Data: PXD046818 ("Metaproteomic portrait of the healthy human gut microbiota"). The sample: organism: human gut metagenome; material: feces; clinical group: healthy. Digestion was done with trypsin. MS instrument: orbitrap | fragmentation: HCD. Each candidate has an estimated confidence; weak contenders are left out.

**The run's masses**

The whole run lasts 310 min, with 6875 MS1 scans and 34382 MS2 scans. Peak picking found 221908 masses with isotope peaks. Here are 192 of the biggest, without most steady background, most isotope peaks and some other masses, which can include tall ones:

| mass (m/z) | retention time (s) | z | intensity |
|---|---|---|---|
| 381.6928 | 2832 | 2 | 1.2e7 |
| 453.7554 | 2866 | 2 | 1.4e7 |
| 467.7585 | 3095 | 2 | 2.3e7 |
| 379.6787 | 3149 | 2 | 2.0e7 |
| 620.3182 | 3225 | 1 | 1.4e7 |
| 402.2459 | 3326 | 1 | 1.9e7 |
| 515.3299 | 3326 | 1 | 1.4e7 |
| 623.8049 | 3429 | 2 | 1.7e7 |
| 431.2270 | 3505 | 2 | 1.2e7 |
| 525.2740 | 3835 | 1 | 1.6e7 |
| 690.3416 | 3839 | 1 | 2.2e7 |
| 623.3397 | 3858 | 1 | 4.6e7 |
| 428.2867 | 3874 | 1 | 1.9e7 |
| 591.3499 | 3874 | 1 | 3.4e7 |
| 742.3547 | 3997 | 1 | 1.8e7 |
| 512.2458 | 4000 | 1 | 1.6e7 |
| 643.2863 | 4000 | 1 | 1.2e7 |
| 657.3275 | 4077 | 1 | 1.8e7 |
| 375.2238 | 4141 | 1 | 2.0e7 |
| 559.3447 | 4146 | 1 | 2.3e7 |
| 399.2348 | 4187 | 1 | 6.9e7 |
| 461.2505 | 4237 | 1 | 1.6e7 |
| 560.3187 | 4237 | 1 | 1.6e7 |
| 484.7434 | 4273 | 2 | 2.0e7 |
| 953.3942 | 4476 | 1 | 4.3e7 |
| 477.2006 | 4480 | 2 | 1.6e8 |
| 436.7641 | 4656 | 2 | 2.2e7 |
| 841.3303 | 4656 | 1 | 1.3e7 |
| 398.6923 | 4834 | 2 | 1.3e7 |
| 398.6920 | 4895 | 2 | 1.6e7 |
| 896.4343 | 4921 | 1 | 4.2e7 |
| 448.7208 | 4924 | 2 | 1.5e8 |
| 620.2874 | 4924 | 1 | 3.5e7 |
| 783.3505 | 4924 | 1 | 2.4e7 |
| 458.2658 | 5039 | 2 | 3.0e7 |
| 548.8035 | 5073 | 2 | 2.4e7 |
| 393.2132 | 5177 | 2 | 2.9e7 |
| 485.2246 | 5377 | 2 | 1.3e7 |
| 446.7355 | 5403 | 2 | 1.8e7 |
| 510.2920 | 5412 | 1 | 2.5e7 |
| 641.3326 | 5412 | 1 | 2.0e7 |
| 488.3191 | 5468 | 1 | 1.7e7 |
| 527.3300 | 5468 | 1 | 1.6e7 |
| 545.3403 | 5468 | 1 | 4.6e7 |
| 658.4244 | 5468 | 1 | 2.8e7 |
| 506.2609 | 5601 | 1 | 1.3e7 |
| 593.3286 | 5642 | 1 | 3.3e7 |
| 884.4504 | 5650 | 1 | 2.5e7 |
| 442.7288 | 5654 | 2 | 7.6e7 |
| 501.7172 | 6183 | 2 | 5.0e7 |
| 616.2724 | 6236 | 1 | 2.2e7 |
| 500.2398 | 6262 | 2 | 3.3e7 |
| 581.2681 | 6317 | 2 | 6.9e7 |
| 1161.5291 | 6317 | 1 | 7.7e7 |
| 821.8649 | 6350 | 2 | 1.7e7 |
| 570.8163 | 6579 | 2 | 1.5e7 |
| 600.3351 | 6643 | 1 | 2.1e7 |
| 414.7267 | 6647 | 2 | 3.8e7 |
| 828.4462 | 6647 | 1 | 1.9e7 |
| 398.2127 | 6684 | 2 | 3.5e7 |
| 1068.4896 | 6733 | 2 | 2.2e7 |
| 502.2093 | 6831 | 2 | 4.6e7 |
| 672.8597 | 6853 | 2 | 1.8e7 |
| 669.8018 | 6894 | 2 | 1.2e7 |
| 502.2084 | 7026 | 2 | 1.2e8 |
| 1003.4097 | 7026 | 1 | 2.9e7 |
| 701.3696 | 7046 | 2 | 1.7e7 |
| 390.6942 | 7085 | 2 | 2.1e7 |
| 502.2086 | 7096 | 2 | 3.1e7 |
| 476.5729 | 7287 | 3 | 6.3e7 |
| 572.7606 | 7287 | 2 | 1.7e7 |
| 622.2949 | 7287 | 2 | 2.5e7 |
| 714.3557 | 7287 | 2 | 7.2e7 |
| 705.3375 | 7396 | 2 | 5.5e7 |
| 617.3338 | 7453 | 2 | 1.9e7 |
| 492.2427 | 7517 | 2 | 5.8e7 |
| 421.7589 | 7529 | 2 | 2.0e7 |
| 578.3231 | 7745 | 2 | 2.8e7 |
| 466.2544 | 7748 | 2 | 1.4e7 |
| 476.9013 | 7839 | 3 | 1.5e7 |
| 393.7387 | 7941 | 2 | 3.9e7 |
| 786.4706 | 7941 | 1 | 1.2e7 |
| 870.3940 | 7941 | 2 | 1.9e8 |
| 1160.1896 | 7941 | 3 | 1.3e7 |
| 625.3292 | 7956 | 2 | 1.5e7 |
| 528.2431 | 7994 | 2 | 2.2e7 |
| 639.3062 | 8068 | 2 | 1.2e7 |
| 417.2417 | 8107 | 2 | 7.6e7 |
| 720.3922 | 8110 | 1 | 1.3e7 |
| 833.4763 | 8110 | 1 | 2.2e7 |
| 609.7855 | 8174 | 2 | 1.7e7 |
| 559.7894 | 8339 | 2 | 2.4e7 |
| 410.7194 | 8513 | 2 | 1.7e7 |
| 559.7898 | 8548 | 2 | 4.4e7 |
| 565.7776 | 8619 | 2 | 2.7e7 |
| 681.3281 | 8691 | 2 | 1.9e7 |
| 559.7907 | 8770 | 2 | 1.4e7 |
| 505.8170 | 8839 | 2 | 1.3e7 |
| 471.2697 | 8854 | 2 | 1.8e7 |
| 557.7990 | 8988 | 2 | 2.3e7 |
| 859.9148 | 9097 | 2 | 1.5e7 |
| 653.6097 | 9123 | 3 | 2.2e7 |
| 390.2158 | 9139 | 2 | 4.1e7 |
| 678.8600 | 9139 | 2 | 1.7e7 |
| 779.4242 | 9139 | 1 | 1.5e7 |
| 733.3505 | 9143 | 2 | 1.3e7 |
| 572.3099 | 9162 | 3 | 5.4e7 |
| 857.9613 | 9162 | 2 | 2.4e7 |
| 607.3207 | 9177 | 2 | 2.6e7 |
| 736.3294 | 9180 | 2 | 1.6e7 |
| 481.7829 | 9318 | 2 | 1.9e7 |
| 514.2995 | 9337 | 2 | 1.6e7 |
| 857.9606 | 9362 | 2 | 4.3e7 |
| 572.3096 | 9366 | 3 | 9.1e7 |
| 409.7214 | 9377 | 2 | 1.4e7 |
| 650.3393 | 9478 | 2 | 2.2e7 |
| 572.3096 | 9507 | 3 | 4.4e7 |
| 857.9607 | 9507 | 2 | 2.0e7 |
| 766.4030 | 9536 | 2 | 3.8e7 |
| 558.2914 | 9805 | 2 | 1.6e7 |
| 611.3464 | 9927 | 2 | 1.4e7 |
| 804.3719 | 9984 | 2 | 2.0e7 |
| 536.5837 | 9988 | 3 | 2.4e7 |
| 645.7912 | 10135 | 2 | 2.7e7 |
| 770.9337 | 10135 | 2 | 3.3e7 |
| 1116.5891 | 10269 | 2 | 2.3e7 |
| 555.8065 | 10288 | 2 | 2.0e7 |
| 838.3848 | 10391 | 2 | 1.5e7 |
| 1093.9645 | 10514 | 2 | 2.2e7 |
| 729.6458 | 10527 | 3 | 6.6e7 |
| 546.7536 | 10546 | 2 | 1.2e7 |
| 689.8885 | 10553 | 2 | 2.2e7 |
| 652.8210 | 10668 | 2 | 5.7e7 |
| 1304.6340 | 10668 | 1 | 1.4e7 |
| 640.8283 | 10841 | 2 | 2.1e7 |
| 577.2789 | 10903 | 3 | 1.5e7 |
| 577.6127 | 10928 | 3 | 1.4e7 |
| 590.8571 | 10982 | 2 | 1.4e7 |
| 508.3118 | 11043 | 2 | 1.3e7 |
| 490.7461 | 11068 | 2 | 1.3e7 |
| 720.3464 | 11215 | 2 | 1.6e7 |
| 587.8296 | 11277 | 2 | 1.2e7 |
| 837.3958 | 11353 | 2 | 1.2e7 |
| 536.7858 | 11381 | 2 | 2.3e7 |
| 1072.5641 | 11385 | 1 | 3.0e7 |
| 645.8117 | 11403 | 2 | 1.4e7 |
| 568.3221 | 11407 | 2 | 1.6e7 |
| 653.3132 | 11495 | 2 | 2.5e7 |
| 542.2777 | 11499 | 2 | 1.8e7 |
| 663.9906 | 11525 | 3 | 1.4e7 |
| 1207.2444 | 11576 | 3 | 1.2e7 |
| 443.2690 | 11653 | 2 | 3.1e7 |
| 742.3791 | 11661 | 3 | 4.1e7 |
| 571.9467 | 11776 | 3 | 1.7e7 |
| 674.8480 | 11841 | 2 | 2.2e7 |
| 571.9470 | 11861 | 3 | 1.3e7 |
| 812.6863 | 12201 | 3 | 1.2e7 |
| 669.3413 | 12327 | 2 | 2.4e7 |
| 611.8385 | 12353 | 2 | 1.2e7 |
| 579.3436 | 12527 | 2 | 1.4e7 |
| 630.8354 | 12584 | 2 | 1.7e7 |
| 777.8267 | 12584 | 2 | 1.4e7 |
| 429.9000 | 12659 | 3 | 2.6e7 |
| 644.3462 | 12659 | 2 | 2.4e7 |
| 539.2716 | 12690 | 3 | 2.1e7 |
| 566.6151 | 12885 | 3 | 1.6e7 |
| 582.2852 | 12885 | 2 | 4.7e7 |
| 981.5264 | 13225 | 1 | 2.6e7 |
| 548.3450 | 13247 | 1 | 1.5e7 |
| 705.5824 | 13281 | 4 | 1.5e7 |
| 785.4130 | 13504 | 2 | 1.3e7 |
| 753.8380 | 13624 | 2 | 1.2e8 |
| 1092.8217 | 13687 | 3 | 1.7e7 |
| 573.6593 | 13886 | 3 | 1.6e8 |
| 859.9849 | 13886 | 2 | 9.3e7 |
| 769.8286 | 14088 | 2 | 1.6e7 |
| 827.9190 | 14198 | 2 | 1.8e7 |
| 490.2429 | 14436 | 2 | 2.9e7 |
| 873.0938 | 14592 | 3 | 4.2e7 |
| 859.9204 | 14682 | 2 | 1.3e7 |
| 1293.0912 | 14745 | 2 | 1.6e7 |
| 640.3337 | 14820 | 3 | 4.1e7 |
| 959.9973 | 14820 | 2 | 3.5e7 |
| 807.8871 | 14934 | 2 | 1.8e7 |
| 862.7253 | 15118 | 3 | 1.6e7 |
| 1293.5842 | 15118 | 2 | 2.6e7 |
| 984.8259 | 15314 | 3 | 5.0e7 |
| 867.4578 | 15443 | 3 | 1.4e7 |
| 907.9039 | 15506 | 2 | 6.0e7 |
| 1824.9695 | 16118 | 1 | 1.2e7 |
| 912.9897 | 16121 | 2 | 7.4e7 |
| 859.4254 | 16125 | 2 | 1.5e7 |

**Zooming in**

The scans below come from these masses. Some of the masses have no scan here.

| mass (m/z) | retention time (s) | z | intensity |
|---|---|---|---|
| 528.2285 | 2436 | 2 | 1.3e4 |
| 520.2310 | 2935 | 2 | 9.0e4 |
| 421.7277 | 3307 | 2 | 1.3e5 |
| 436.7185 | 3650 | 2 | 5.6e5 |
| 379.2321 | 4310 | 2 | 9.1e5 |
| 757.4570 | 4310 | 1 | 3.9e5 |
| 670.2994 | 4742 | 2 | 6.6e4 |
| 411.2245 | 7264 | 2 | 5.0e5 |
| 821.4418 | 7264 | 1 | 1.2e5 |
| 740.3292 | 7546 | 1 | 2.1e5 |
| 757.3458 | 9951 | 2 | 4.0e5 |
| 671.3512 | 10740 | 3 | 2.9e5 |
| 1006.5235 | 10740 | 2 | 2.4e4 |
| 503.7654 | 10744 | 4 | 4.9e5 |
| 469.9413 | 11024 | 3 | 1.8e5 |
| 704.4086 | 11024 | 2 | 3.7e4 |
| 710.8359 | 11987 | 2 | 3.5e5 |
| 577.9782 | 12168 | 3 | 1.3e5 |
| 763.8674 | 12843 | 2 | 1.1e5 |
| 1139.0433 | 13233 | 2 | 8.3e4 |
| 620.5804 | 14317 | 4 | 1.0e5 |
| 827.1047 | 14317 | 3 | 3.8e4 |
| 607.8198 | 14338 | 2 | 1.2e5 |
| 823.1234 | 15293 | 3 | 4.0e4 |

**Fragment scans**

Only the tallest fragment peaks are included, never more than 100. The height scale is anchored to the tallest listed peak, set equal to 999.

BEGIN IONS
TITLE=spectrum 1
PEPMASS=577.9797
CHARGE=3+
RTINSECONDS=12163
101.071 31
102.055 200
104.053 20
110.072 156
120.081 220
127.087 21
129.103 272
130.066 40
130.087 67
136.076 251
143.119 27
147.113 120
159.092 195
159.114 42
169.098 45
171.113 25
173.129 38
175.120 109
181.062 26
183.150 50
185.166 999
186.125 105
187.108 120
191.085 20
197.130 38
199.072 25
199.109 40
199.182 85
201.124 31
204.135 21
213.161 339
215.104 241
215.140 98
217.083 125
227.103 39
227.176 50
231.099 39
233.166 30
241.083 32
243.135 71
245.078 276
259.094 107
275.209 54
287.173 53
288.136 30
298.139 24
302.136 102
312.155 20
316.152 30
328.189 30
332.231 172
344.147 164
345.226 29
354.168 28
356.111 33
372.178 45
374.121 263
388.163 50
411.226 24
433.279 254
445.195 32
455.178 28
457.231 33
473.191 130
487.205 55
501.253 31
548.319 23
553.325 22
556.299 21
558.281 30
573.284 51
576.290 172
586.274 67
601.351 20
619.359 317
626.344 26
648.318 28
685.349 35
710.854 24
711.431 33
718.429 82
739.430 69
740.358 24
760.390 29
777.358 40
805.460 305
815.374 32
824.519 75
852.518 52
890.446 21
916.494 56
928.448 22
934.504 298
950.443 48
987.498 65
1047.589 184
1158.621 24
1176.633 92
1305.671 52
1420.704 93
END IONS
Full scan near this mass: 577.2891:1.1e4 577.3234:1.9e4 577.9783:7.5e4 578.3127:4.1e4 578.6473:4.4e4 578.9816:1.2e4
Fragment matches: y1 +K = 147.113; y2 +K = 275.209; y3 +G = 332.231; y4 +T = 433.279; y5 +W = 619.359; y6 +V = 718.429; y7 +S = 805.460; y8 +E = 934.504; y9 +L = 1047.589; y10 +E = 1176.633; y11 +E = 1305.671; y12 +D = 1420.704; y12++ = 710.854; y13++ +V = 760.390; b2 +VI = 213.161; b5 +VDE = 556.299; b6 +E = 685.349; y1-H2O = 129.103; y1-NH3 = 130.087; y5-H2O = 601.351; y8-H2O = 916.494; y10-H2O = 1158.621; a2 = 185.166; int SV-CO = 159.114; int SV-H2O = 169.098; int GK = 186.125; int SV = 187.108; int ES-H2O = 199.072; int VD = 215.104; int EL-CO = 215.140; int ES = 217.083; int EE-CO = 231.099; int EE-H2O = 241.083; int EL = 243.135; int DE = 245.078; int EE = 259.094; int TGK = 287.173; int WT = 288.136; int ESV-H2O = 298.139; int ESV = 316.152; int IVD = 328.189; int VDE = 344.147; int EEL-H2O = 354.168; int DEE-H2O = 356.111; int EEL = 372.178; int DEE = 374.121; int IVDE = 457.231; int VDEE = 473.191; int DEEL = 487.205; imm(E) = 102.055; imm(W) = 159.092
Peptide call: VIVDEELESVWTGKK
Match confidence: confident, 99%

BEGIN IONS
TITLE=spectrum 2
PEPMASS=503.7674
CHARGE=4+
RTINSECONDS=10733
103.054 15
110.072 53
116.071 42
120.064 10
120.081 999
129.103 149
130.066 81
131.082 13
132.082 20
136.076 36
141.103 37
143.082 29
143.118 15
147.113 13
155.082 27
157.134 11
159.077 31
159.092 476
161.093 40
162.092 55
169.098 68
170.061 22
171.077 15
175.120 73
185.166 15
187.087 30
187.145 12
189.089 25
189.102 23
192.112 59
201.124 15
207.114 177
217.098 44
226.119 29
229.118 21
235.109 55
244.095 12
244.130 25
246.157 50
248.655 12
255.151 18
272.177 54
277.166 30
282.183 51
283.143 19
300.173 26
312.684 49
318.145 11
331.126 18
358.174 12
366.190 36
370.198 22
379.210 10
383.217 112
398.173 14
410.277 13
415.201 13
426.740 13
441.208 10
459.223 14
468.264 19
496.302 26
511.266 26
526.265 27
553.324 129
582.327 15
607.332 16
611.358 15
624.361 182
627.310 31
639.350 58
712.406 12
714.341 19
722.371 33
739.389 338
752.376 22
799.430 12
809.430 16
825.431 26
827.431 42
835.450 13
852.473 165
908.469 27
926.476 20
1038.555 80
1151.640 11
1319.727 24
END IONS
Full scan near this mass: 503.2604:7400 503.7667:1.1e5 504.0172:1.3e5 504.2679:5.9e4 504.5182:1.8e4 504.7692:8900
Fragment matches: y1 +R = 175.120; y2 +A = 246.157; y3 +H = 383.217; y3++ = 192.112; y4 +I = 496.302; y4++ = 248.655; y5 +G = 553.324; y5++ = 277.166; y6 +A = 624.361; y6++ = 312.684; y7 +D = 739.389; y7++ = 370.198; y8 +L = 852.473; y8++ = 426.740; y9 +W = 1038.555; y10 +I = 1151.640; y12 +PA = 1319.727; b2 +FS = 235.109; y3-NH3 = 366.190; y6-NH3 = 607.332; y8-NH3 = 835.450; y9-NH3++ = 511.266; b2-H2O = 217.098; b3-H2O = 318.145; a2 = 207.114; int TG-CO = 131.082; int PA-CO = 141.103; int TG = 159.077; int ST-CO = 161.093; int PA = 169.098; int ST-H2O = 171.077; int ST = 189.089; int LD-CO = 201.124; int LD = 229.118; int DAG = 244.095; int DK = 244.130; int IW-CO = 272.177; int PAI = 282.183; int IW = 300.173; int TGGD = 331.126; int GGDK = 358.174; int AGIH = 379.210; int KPAI = 410.277; int WLD = 415.201; int PAIW = 468.264; imm(H) = 110.072; imm(F) = 120.081; imm(W) = 159.092
Peptide call: FSTGGDKPAIWLDAGIHAR
Match confidence: confident, 99%

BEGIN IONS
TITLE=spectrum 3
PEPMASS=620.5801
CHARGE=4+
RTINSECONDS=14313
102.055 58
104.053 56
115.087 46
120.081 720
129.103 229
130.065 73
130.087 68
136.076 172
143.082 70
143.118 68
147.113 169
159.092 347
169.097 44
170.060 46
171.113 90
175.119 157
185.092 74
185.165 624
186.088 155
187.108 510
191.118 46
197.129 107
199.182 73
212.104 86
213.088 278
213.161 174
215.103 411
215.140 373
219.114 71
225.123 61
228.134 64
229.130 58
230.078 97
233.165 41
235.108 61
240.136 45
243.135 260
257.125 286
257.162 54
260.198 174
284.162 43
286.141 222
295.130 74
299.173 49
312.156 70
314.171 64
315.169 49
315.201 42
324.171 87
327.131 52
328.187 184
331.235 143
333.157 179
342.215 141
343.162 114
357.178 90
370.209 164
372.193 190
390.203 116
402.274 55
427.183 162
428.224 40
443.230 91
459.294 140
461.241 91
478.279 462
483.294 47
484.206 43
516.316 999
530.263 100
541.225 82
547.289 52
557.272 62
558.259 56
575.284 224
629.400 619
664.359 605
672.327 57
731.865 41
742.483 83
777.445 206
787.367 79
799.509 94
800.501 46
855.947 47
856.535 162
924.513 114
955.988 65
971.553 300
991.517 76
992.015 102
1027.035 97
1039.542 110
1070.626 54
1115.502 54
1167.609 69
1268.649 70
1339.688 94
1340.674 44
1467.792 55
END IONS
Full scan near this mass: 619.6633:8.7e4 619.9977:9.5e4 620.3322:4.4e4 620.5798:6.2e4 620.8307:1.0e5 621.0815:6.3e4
Fragment matches: y1 +R = 175.119; y4 +GFV = 478.279; y5 +W = 664.359; y6 +L = 777.445; y7 +F = 924.513; y8 +D = 1039.542; y9 +Q = 1167.609; y10 +T = 1268.649; y11 +A = 1339.688; y12 +K = 1467.792; y14++ +KD = 855.947; y16++ +AE = 955.988; y17++ +A = 991.517; y18++ +A = 1027.035; b2 +LV = 213.161; b3 +D = 328.187; y2-NH3 = 257.162; y5-NH3++ = 324.171; a2 = 185.165; int DVA = 286.141; int VDV = 314.171; int DKA = 315.169; int AAAE = 343.162; int DVAA = 357.178; imm(E) = 102.055; imm(F) = 120.081; imm(W) = 159.092; y17++ 13C = 992.015
Peptide call: LVDVAAAEKDKATQDFLWGFVR
Match confidence: confident, 99%

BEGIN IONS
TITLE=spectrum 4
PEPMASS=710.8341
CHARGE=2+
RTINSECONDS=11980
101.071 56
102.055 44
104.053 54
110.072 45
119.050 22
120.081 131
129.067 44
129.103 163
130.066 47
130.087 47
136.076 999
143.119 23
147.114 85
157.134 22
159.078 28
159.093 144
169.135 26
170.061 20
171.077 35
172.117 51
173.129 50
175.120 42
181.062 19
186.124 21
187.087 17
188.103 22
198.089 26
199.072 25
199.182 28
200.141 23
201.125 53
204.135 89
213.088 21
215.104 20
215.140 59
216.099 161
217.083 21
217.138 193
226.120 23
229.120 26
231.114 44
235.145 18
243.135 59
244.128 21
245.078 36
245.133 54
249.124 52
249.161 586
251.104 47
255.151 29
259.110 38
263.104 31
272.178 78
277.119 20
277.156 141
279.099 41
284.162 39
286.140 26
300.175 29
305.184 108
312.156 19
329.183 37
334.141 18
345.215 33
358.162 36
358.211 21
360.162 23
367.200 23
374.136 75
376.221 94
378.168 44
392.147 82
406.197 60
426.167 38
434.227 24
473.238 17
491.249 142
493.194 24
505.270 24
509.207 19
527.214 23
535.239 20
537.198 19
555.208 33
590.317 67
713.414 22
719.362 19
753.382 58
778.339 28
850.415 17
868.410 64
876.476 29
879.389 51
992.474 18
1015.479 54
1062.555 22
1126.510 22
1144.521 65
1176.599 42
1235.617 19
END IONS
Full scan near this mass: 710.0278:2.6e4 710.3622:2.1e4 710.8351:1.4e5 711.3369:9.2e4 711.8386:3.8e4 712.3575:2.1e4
Fragment matches: y1 +K = 147.114; y2 +G = 204.135; y3 +T = 305.184; y4 +A = 376.221; y5 +D = 491.249; y6 +V = 590.317; y7 +Y = 753.382; y8 +D = 868.410; y9 +F = 1015.479; y10 +E = 1144.521; b2 +YI = 277.156; b3 +E = 406.197; y1-H2O = 129.103; y1-NH3 = 130.087; y2-H2O = 186.124; y4-H2O = 358.211; y5-H2O = 473.238; y10-H2O = 1126.510; a2 = 249.161; int TG = 159.078; int VD = 215.104; int IE-CO = 215.140; int IE = 243.135; int EF-CO = 249.124; int DY-CO = 251.104; int EF-H2O = 259.110; int FD = 263.104; int EF = 277.119; int DY = 279.099; int VDA = 286.140; int EFD-H2O = 374.136; int DYV = 378.168; int EFD = 392.147; int FDY = 426.167; int DYVD = 493.194; int EFDY = 555.208; imm(E) = 102.055; imm(F) = 120.081; imm(Y) = 136.076
Peptide call: YIEFDYVDATGK
Match confidence: confident, 99%

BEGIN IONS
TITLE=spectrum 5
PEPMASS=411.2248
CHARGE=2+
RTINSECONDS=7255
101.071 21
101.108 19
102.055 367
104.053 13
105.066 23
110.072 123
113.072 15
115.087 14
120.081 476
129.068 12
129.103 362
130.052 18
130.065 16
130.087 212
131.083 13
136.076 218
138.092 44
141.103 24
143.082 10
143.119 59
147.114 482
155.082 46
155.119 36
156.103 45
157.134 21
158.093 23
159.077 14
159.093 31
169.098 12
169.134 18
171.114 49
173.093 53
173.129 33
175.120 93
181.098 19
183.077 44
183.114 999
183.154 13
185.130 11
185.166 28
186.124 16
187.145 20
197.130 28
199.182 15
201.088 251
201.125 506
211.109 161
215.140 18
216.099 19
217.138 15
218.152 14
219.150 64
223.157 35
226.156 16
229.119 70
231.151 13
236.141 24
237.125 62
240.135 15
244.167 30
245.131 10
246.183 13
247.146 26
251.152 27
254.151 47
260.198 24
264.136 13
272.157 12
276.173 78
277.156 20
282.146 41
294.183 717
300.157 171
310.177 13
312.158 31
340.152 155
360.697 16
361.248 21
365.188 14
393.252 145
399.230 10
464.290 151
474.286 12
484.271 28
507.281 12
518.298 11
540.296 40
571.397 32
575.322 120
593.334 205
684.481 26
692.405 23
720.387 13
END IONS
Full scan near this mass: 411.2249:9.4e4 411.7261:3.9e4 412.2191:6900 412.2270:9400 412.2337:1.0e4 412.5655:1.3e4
Fragment matches: y1 +K = 147.114; y2 +F = 294.183; y3 +V = 393.252; y4 +A = 464.290; y5 +E = 593.334; y6 +V = 692.405; b2 +EV = 229.119; y1-H2O = 129.103; y1-NH3 = 130.087; y2-H2O = 276.173; y2-NH3 = 277.156; y5-H2O = 575.322; b2-H2O = 211.109; b3-H2O = 340.152; a1 = 102.055; a2 = 201.125; int AV-CO = 143.119; int AV = 171.114; int EA-CO = 173.093; int EA-H2O = 183.077; int EA = 201.088; int VF-CO = 219.150; int VF = 247.146; int VEA-H2O = 282.146; int VEA = 300.157; int VEAV = 399.230; imm(K) = 101.108; imm(F) = 120.081
Peptide call: EVEAVFK
Match confidence: confident, 99%

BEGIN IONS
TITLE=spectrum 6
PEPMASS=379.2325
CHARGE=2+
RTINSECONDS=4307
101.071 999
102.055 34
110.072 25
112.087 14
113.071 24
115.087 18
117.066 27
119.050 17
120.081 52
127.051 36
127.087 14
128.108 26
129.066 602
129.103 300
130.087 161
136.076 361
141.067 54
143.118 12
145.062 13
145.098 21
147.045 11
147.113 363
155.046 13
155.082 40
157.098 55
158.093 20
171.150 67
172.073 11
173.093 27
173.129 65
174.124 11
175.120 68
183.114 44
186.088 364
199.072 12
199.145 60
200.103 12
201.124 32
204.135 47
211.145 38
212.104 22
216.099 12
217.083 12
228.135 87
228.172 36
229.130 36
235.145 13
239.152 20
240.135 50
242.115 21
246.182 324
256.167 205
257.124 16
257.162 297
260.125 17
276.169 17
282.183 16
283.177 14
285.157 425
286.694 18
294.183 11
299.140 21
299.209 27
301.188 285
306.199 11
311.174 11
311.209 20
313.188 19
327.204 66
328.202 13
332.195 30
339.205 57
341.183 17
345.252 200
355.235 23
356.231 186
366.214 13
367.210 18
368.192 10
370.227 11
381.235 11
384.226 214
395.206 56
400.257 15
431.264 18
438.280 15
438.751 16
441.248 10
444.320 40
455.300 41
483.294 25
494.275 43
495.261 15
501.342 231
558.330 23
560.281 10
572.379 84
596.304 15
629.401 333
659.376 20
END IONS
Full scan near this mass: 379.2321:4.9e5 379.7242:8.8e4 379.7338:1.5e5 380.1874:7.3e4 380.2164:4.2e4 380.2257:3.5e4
Fragment matches: y1 +K = 147.113; y2 +V = 246.182; y3 +V = 345.252; y4 +V = 444.320; y5 +G = 501.342; y6 +A = 572.379; y6++ = 286.694; y7 +G = 629.401; b2 +GA = 129.066; b3 +G = 186.088; b4 +A = 257.124; y1-H2O = 129.103; y1-NH3 = 130.087; y2-H2O = 228.172; b6-H2O = 395.206; b7-H2O = 494.275; a2 = 101.071; a3 = 158.093; a4 = 229.130; parent-H2O++ = 370.227; int GV = 157.098; int VV-CO = 171.150; int VV = 199.145; int AGA = 200.103; int AGV = 228.135; int GVV = 256.167; int GAGV = 285.157; int AGVV = 327.204; int GVVV = 355.235
Peptide call: GAGAGVVVK
Match confidence: confident, 99%

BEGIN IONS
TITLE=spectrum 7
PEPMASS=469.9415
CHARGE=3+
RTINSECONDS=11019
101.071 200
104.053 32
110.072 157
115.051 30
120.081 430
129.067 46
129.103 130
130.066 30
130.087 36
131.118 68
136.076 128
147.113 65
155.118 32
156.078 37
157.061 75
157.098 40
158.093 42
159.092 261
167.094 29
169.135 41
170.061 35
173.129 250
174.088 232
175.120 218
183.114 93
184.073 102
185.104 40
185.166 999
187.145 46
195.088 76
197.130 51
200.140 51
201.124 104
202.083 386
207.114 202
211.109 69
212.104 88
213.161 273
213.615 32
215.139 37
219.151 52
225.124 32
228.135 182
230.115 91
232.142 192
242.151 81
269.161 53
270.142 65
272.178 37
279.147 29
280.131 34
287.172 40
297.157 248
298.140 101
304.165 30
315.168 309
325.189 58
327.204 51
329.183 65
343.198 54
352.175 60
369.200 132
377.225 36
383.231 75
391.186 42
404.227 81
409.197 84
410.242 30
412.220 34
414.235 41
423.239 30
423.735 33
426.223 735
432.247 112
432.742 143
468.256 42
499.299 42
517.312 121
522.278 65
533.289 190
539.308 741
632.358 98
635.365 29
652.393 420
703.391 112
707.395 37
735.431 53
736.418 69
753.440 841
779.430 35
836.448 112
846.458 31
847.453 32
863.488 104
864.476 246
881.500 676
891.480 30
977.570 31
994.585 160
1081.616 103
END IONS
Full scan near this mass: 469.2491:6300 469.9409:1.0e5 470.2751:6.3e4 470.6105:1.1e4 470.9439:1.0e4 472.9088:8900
Fragment matches: y1 +R = 175.120; y2 +G = 232.142; y3 +H = 369.200; y3++ = 185.104; y4 +G = 426.223; y4++ = 213.615; y5 +L = 539.308; y6 +L = 652.393; y7 +T = 753.440; y7++ = 377.225; y8 +Q = 881.500; y9 +L = 994.585; y10 +S = 1081.616; b2 +VL = 213.161; b3 +N = 327.204; b4 +S = 414.235; y1-NH3 = 158.093; y3-NH3 = 352.175; y4-NH3 = 409.197; y5-NH3 = 522.278; y6-NH3 = 635.365; y7-H2O = 735.431; y7-NH3 = 736.418; y8-H2O = 863.488; y8-NH3 = 864.476; y8-H2O++ = 432.247; y8-NH3++ = 432.742; a2 = 185.166; int GH-CO = 167.094; int SL-CO = 173.129; int NS-CO = 174.088; int SL-H2O = 183.114; int NS-H2O = 184.073; int TL-CO = 187.145; int GH = 195.088; int TL-H2O = 197.130; int LN-CO = 200.140; int SL = 201.124; int NS = 202.083; int QT-H2O = 212.104; int TL = 215.139; int LN = 228.135; int QT = 230.115; int LQ = 242.151; int LNS-H2O = 297.157; int LNS = 315.168; int LQT-H2O = 325.189; int SLQ = 329.183; int LQT = 343.198; imm(Q) = 101.071; imm(H) = 110.072
Peptide call: VLNSLQTLLGHGR
Match confidence: confident, 99%

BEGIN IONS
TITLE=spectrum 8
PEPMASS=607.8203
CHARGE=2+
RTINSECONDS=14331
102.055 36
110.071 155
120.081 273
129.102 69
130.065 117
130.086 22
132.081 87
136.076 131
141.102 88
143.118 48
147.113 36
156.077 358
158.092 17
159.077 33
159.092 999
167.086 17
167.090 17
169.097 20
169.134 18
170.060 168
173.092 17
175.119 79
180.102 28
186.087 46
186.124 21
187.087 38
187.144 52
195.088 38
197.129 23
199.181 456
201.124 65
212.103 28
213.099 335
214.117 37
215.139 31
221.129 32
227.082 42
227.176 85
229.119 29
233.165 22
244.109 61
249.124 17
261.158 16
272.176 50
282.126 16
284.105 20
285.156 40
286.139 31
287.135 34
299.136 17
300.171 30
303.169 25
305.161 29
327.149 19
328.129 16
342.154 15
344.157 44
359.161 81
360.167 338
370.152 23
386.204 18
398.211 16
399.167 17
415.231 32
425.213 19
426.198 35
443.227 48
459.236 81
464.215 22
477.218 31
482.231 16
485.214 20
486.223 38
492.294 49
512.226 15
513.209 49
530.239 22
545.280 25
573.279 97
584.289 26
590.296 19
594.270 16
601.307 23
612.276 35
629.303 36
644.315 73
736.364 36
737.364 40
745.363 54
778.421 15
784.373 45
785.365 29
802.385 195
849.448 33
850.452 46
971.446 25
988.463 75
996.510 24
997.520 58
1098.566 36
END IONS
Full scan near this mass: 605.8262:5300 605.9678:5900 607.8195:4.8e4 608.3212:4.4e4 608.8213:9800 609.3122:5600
Fragment matches: y1 +H = 156.077; y2 +G = 213.099; y3 +F = 360.167; y4 +V = 459.236; y5 +N = 573.279; y6 +A = 644.315; y7 +T = 745.363; y8 +G = 802.385; y9 +W = 988.463; b2 +LL = 227.176; y2-H2O = 195.088; y3-H2O = 342.154; y8-H2O = 784.373; y8-NH3 = 785.365; y9-NH3 = 971.446; y9-NH3++ = 486.223; a2 = 199.181; int AN-CO = 158.092; int GT = 159.077; int TA = 173.092; int AN = 186.087; int NV-CO = 186.124; int NV = 214.117; int WG = 244.109; int LW-CO = 272.176; int ANV = 285.156; int TAN = 287.135; int LW = 300.171; int GTAN = 344.157; int TANV = 386.204; imm(H) = 110.071; imm(F) = 120.081; imm(W) = 159.092
Peptide call: LLWGTANVFGH
Match confidence: confident, 99%

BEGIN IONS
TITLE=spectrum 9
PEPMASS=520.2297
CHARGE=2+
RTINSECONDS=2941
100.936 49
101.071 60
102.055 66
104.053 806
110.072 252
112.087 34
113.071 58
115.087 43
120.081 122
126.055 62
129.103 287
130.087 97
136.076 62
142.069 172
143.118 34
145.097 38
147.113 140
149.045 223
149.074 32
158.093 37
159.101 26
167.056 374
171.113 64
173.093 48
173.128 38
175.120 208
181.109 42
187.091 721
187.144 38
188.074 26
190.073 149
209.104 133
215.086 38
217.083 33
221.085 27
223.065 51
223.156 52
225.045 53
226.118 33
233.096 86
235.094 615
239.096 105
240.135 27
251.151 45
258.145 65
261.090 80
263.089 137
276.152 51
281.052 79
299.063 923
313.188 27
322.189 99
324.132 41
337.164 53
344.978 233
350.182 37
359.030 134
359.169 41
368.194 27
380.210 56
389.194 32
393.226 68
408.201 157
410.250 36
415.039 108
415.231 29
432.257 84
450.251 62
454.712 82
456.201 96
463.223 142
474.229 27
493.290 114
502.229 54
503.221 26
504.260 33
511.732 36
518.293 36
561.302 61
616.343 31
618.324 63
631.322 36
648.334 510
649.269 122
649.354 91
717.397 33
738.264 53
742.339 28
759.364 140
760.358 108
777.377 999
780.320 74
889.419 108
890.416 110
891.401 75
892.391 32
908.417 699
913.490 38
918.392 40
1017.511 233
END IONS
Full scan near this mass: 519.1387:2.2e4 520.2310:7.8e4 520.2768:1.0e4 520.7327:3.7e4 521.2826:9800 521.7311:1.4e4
Fragment matches: y1 +K = 147.113; y2 +E = 276.152; y3 +R = 432.257; y4 +E = 561.302; y5 +S = 648.334; y6 +E = 777.377; y6++ = 389.194; y7 +M = 908.417; y7++ = 454.712; b2 +MM = 263.089; y1-H2O = 129.103; y1-NH3 = 130.087; y2-H2O = 258.145; y3-NH3 = 415.231; y6-H2O = 759.364; y6-NH3 = 760.358; y7-H2O = 890.416; a2 = 235.094; int ESER = 502.229; imm(E) = 102.055; imm(M) = 104.053; imm(R-NH3) = 112.087
Peptide call: MMESEREK
Match confidence: confident, 99%

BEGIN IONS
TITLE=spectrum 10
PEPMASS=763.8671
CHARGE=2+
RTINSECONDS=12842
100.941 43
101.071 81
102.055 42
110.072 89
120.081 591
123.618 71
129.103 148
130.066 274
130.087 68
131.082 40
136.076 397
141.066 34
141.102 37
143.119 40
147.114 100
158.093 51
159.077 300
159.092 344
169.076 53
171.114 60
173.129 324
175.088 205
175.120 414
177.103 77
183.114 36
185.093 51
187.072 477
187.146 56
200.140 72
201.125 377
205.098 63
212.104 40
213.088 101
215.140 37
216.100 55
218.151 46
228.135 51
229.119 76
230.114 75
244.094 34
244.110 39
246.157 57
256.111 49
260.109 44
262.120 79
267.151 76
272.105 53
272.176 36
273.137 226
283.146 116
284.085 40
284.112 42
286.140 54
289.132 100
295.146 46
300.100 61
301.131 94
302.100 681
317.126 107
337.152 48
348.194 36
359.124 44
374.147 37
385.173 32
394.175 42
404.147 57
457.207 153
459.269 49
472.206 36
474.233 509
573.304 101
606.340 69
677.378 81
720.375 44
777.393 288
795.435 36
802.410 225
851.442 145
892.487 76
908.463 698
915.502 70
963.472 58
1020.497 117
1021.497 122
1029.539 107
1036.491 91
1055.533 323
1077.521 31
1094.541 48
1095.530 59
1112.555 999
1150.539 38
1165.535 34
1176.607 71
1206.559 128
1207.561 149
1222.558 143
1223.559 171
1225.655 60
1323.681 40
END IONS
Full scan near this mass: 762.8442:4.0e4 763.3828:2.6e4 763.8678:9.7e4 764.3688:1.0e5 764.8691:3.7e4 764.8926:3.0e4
Fragment matches: y1 +R = 175.120; y2 +A = 246.157; y4 +NV = 459.269; y5 +F = 606.340; y6 +A = 677.378; y8 +SS = 851.442; y9 +G = 908.463; y10 +F = 1055.533; y11 +G = 1112.555; b2 +DA = 187.072; b3 +D = 302.100; b5 +IG = 472.206; y1-NH3 = 158.093; y11-H2O = 1094.541; y11-NH3 = 1095.530; a2 = 159.077; int GFG = 262.120; int DIG = 286.140; imm(F) = 120.081
Peptide call: DADIGFGSSAFNVAR
Match confidence: confident, 99%

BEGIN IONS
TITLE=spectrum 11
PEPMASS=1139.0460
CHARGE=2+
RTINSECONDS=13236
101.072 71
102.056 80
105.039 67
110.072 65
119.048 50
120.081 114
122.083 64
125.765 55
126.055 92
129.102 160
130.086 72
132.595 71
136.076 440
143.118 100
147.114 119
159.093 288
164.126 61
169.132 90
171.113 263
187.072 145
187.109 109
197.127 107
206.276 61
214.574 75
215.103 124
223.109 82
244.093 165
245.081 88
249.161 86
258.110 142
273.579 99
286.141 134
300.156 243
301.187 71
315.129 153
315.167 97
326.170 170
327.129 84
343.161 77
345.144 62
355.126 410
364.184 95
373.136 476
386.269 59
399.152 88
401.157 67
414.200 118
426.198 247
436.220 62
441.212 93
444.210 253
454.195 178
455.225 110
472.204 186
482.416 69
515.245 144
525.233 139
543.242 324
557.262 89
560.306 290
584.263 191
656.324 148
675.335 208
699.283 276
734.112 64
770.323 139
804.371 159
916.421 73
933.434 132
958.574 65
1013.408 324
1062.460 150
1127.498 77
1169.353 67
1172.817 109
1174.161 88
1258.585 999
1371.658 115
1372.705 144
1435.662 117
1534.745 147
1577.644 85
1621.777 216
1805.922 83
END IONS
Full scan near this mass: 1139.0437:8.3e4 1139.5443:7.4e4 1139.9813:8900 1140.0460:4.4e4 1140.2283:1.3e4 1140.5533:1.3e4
Fragment matches: y1 +K = 147.114; y5 = 560.306; y6 +D = 675.335; y7 +E = 804.371; y8 +E = 933.434; y9 +E = 1062.460; y11 +PV = 1258.585; y12 +L = 1371.658; y13 +Y = 1534.745; y14 +S = 1621.777; b2 +EG = 187.072; b3 +A = 258.110; b4 +D = 373.136; b5 +V = 472.204; b6 +A = 543.242; b7 +I = 656.324; y1-H2O = 129.102; y1-NH3 = 130.086; b4-H2O = 355.126; b5-H2O = 454.195; b6-H2O = 525.233; a1 = 102.056; a4 = 345.144; a5 = 444.210; a6 = 515.245; int VA-CO = 143.118; int VA = 171.113; int DV-CO = 187.109; int DV = 215.103; int QD = 244.093; int ADV = 286.141; int DAQ = 315.129; int PVE = 326.170; int QDV = 343.161; int AQDV = 414.200; int PVEEED = 699.283; imm(Q) = 101.072; imm(Y) = 136.076
Peptide call: EGADVAISYLPVEEEDAQDVK
Match confidence: confident, 99%

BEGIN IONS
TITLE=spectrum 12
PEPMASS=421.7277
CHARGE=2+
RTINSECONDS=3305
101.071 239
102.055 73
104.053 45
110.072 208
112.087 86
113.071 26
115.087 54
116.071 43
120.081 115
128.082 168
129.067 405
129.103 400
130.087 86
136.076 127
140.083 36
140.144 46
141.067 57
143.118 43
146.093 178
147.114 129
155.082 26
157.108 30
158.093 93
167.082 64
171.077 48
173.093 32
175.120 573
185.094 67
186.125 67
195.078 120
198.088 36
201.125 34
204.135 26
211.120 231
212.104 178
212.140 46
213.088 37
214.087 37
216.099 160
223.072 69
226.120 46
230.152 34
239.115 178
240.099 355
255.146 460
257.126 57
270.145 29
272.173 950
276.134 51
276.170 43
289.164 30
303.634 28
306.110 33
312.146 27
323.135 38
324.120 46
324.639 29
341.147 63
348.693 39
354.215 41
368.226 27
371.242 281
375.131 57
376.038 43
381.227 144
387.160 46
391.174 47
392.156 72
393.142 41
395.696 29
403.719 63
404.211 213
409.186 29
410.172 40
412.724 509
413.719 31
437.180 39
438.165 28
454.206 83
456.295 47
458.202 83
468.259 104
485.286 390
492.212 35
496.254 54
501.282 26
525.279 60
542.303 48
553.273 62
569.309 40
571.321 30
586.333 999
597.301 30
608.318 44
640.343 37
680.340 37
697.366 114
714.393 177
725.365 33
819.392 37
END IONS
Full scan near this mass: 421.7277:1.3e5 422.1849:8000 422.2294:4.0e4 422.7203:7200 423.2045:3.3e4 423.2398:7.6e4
Fragment matches: y1 +R = 175.120; y4 +APL = 456.295; y5 +D = 571.321; b3 +RDD = 387.160; b4 +A = 458.202; y1-H2O = 157.108; y1-NH3 = 158.093; parent-H2O++ = 412.724; imm(R-NH3) = 112.087
Peptide call: RDDAPLR
Match confidence: possible, 60%
Also possible: anything else (possible, 40%)

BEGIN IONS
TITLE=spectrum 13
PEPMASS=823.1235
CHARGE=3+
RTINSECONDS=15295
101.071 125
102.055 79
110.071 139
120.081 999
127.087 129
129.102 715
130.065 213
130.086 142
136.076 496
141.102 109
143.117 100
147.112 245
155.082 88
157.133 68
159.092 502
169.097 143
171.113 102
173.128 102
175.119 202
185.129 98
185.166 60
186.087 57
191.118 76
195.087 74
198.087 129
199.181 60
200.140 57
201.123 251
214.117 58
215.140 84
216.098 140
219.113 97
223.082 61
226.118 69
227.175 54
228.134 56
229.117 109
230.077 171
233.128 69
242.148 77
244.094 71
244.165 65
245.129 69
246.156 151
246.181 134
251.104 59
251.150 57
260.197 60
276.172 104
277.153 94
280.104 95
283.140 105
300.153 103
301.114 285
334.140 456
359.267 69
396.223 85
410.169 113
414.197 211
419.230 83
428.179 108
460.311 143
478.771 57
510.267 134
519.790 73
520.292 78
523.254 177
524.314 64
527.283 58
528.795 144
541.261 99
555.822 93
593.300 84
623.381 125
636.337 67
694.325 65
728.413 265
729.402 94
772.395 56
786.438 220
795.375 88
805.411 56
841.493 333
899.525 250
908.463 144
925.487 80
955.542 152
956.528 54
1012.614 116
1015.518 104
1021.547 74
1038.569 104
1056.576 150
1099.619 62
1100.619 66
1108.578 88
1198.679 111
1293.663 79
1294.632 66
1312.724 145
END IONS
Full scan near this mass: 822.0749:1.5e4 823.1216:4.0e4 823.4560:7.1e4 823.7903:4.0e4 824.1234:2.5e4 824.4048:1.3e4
Fragment matches: y1 +K = 147.112; y2 +V = 246.181; y3 +I = 359.267; y4 +T = 460.311; y5 +Y = 623.381; y6 +Y = 786.438; y7 +I = 899.525; y8 +I = 1012.614; y10 +DA = 1198.679; y11 +N = 1312.724; b2 +IG = 171.113; b8 = 728.413; b9 +I = 841.493; b10 +N = 955.542; b11 +T = 1056.576; b11++ = 528.795; y1-H2O = 129.102; y1-NH3 = 130.086; y14-NH3++ = 805.411; b11-H2O = 1038.569; b11-H2O++ = 519.790; b11-NH3++ = 520.292; a2 = 143.117; int AGG = 186.087; int PAG = 226.118; int GGI = 228.134; int PAGG = 283.140; int DAI = 300.153; int NDA = 301.114; int PAGGI = 396.223; int YYT-H2O = 410.169; int NDAI = 414.197; int YYT = 428.179; int PAGGIN = 510.267; imm(F) = 120.081; imm(Y) = 136.076
Peptide call: IGFKPAGGINTVNDAIIYYTIVK
Match confidence: confident, 99%

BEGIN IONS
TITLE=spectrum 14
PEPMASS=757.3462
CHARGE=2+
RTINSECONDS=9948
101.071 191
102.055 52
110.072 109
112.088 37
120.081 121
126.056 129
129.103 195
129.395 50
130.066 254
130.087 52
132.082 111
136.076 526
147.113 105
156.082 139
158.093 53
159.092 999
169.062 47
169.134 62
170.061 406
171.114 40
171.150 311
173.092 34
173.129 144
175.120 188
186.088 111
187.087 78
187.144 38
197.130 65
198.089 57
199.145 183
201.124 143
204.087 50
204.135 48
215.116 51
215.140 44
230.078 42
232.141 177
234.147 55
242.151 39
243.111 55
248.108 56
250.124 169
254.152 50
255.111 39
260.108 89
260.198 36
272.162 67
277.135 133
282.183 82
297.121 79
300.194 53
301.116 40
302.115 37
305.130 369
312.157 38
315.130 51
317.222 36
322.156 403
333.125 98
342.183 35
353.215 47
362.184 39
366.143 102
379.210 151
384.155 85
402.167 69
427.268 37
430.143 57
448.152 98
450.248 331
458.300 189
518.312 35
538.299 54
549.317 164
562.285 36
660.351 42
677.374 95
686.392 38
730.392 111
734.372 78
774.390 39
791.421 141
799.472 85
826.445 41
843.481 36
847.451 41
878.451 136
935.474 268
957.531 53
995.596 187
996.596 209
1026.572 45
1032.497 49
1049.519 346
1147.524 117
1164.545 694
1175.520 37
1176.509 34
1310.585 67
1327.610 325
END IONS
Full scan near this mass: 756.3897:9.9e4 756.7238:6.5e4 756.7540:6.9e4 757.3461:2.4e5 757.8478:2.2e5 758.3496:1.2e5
Fragment matches: y1 +R = 175.120; y2 +G = 232.141; y3 +F = 379.210; y4 +A = 450.248; y5 +V = 549.317; y6 +Q = 677.374; y7 +N = 791.421; y8 +S = 878.451; y9 +G = 935.474; y10 +N = 1049.519; y11 +D = 1164.545; y12 +Y = 1327.610; y1-NH3 = 158.093; y2-NH3 = 215.116; y3-NH3 = 362.184; y6-NH3 = 660.351; y7-NH3 = 774.390; y10-NH3 = 1032.497; y11-NH3 = 1147.524; y12-NH3 = 1310.585; a2 = 322.156; int VA = 171.114; int DN = 230.078; int NQ = 243.111; imm(Q) = 101.071; imm(R-NH3) = 112.088; imm(F) = 120.081; imm(Y) = 136.076; imm(W) = 159.092
Peptide call: WYDNGSNQVAFGR
Match confidence: confident, 99%

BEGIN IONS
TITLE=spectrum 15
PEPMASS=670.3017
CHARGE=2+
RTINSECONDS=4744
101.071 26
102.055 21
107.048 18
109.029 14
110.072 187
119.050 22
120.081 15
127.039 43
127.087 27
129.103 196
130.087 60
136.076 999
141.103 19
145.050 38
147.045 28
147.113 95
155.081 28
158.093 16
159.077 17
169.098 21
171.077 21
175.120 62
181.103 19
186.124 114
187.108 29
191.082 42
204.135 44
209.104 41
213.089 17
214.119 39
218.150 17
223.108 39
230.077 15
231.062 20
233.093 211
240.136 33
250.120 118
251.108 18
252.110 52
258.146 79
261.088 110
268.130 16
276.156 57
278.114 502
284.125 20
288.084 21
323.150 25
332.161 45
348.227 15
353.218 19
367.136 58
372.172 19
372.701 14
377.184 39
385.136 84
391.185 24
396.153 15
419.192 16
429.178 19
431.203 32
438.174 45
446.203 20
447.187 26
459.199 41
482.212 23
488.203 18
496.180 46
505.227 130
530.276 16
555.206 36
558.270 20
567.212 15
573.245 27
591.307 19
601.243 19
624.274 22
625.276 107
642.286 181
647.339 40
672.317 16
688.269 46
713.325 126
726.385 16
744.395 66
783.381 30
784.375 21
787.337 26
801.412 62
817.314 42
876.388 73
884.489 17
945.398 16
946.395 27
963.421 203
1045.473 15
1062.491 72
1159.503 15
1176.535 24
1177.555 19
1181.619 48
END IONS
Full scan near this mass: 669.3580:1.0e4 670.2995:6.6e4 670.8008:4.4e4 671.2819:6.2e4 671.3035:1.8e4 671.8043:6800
Fragment matches: -
Peptide call: unassigned

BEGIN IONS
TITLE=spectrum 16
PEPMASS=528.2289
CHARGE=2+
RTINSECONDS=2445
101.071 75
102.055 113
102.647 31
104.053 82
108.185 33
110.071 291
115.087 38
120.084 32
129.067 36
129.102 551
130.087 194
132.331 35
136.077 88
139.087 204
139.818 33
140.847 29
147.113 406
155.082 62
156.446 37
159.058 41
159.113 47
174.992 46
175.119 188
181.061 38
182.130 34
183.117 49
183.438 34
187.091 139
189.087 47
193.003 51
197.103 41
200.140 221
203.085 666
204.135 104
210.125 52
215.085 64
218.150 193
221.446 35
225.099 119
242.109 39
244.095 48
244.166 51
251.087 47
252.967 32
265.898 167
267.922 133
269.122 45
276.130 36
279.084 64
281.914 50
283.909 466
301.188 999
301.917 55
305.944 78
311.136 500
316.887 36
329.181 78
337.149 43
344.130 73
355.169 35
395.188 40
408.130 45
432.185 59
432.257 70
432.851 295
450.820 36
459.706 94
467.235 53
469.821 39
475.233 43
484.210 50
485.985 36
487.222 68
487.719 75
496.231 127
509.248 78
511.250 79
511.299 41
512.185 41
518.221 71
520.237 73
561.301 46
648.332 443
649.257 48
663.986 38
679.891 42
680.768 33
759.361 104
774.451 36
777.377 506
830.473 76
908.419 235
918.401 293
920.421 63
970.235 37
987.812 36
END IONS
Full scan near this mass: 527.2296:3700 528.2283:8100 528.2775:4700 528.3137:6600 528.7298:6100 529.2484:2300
Compared with scan 9, the neutral mass is about 16.00 Da heavier. Recurring here: that scan's y1, y3, y4, y5, y6 and y7. Shifted by that mass: that scan's b2 to 279.084.
Fragment matches: y1 +K = 147.113; y3 +RE = 432.257; y4 +E = 561.301; y5 +S = 648.332; y6 +E = 777.377; y7 +M = 908.419; b2 +M(+15.99)M = 279.084; b3 +E = 408.130; y1-H2O = 129.102; y1-NH3 = 130.087; y6-H2O = 759.361; b2-CH4SO = 215.085; b3-CH4SO = 344.130; a2 = 251.087; parent-CH4SO++ = 496.231; imm(E) = 102.055; imm(M) = 104.053
Peptide call: M(+15.99)MESEREK
Match confidence: confident, 98%

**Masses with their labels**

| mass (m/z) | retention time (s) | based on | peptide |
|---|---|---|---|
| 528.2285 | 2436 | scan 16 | M(+15.99)MESEREK |
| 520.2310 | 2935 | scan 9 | MMESEREK |
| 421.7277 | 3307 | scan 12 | RDDAPLR (uncertain) |
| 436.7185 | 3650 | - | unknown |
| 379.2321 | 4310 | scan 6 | GAGAGVVVK |
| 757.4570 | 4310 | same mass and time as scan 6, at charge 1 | GAGAGVVVK |
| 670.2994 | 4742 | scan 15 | unknown |
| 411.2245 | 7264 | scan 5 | EVEAVFK |
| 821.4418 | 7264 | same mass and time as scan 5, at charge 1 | EVEAVFK |
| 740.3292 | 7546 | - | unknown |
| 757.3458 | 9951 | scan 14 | WYDNGSNQVAFGR |
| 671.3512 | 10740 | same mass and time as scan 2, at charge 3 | FSTGGDKPAIWLDAGIHAR |
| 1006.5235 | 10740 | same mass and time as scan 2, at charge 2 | FSTGGDKPAIWLDAGIHAR |
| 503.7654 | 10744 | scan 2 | FSTGGDKPAIWLDAGIHAR |
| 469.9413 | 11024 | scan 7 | VLNSLQTLLGHGR |
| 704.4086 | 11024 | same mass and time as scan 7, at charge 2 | VLNSLQTLLGHGR |
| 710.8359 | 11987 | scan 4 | YIEFDYVDATGK |
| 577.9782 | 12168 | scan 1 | VIVDEELESVWTGKK |
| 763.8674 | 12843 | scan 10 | DADIGFGSSAFNVAR |
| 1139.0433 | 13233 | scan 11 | EGADVAISYLPVEEEDAQDVK |
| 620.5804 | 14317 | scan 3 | LVDVAAAEKDKATQDFLWGFVR |
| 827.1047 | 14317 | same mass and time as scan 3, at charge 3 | LVDVAAAEKDKATQDFLWGFVR |
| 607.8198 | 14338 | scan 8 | LLWGTANVFGH |
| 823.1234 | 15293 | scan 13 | IGFKPAGGINTVNDAIIYYTIVK |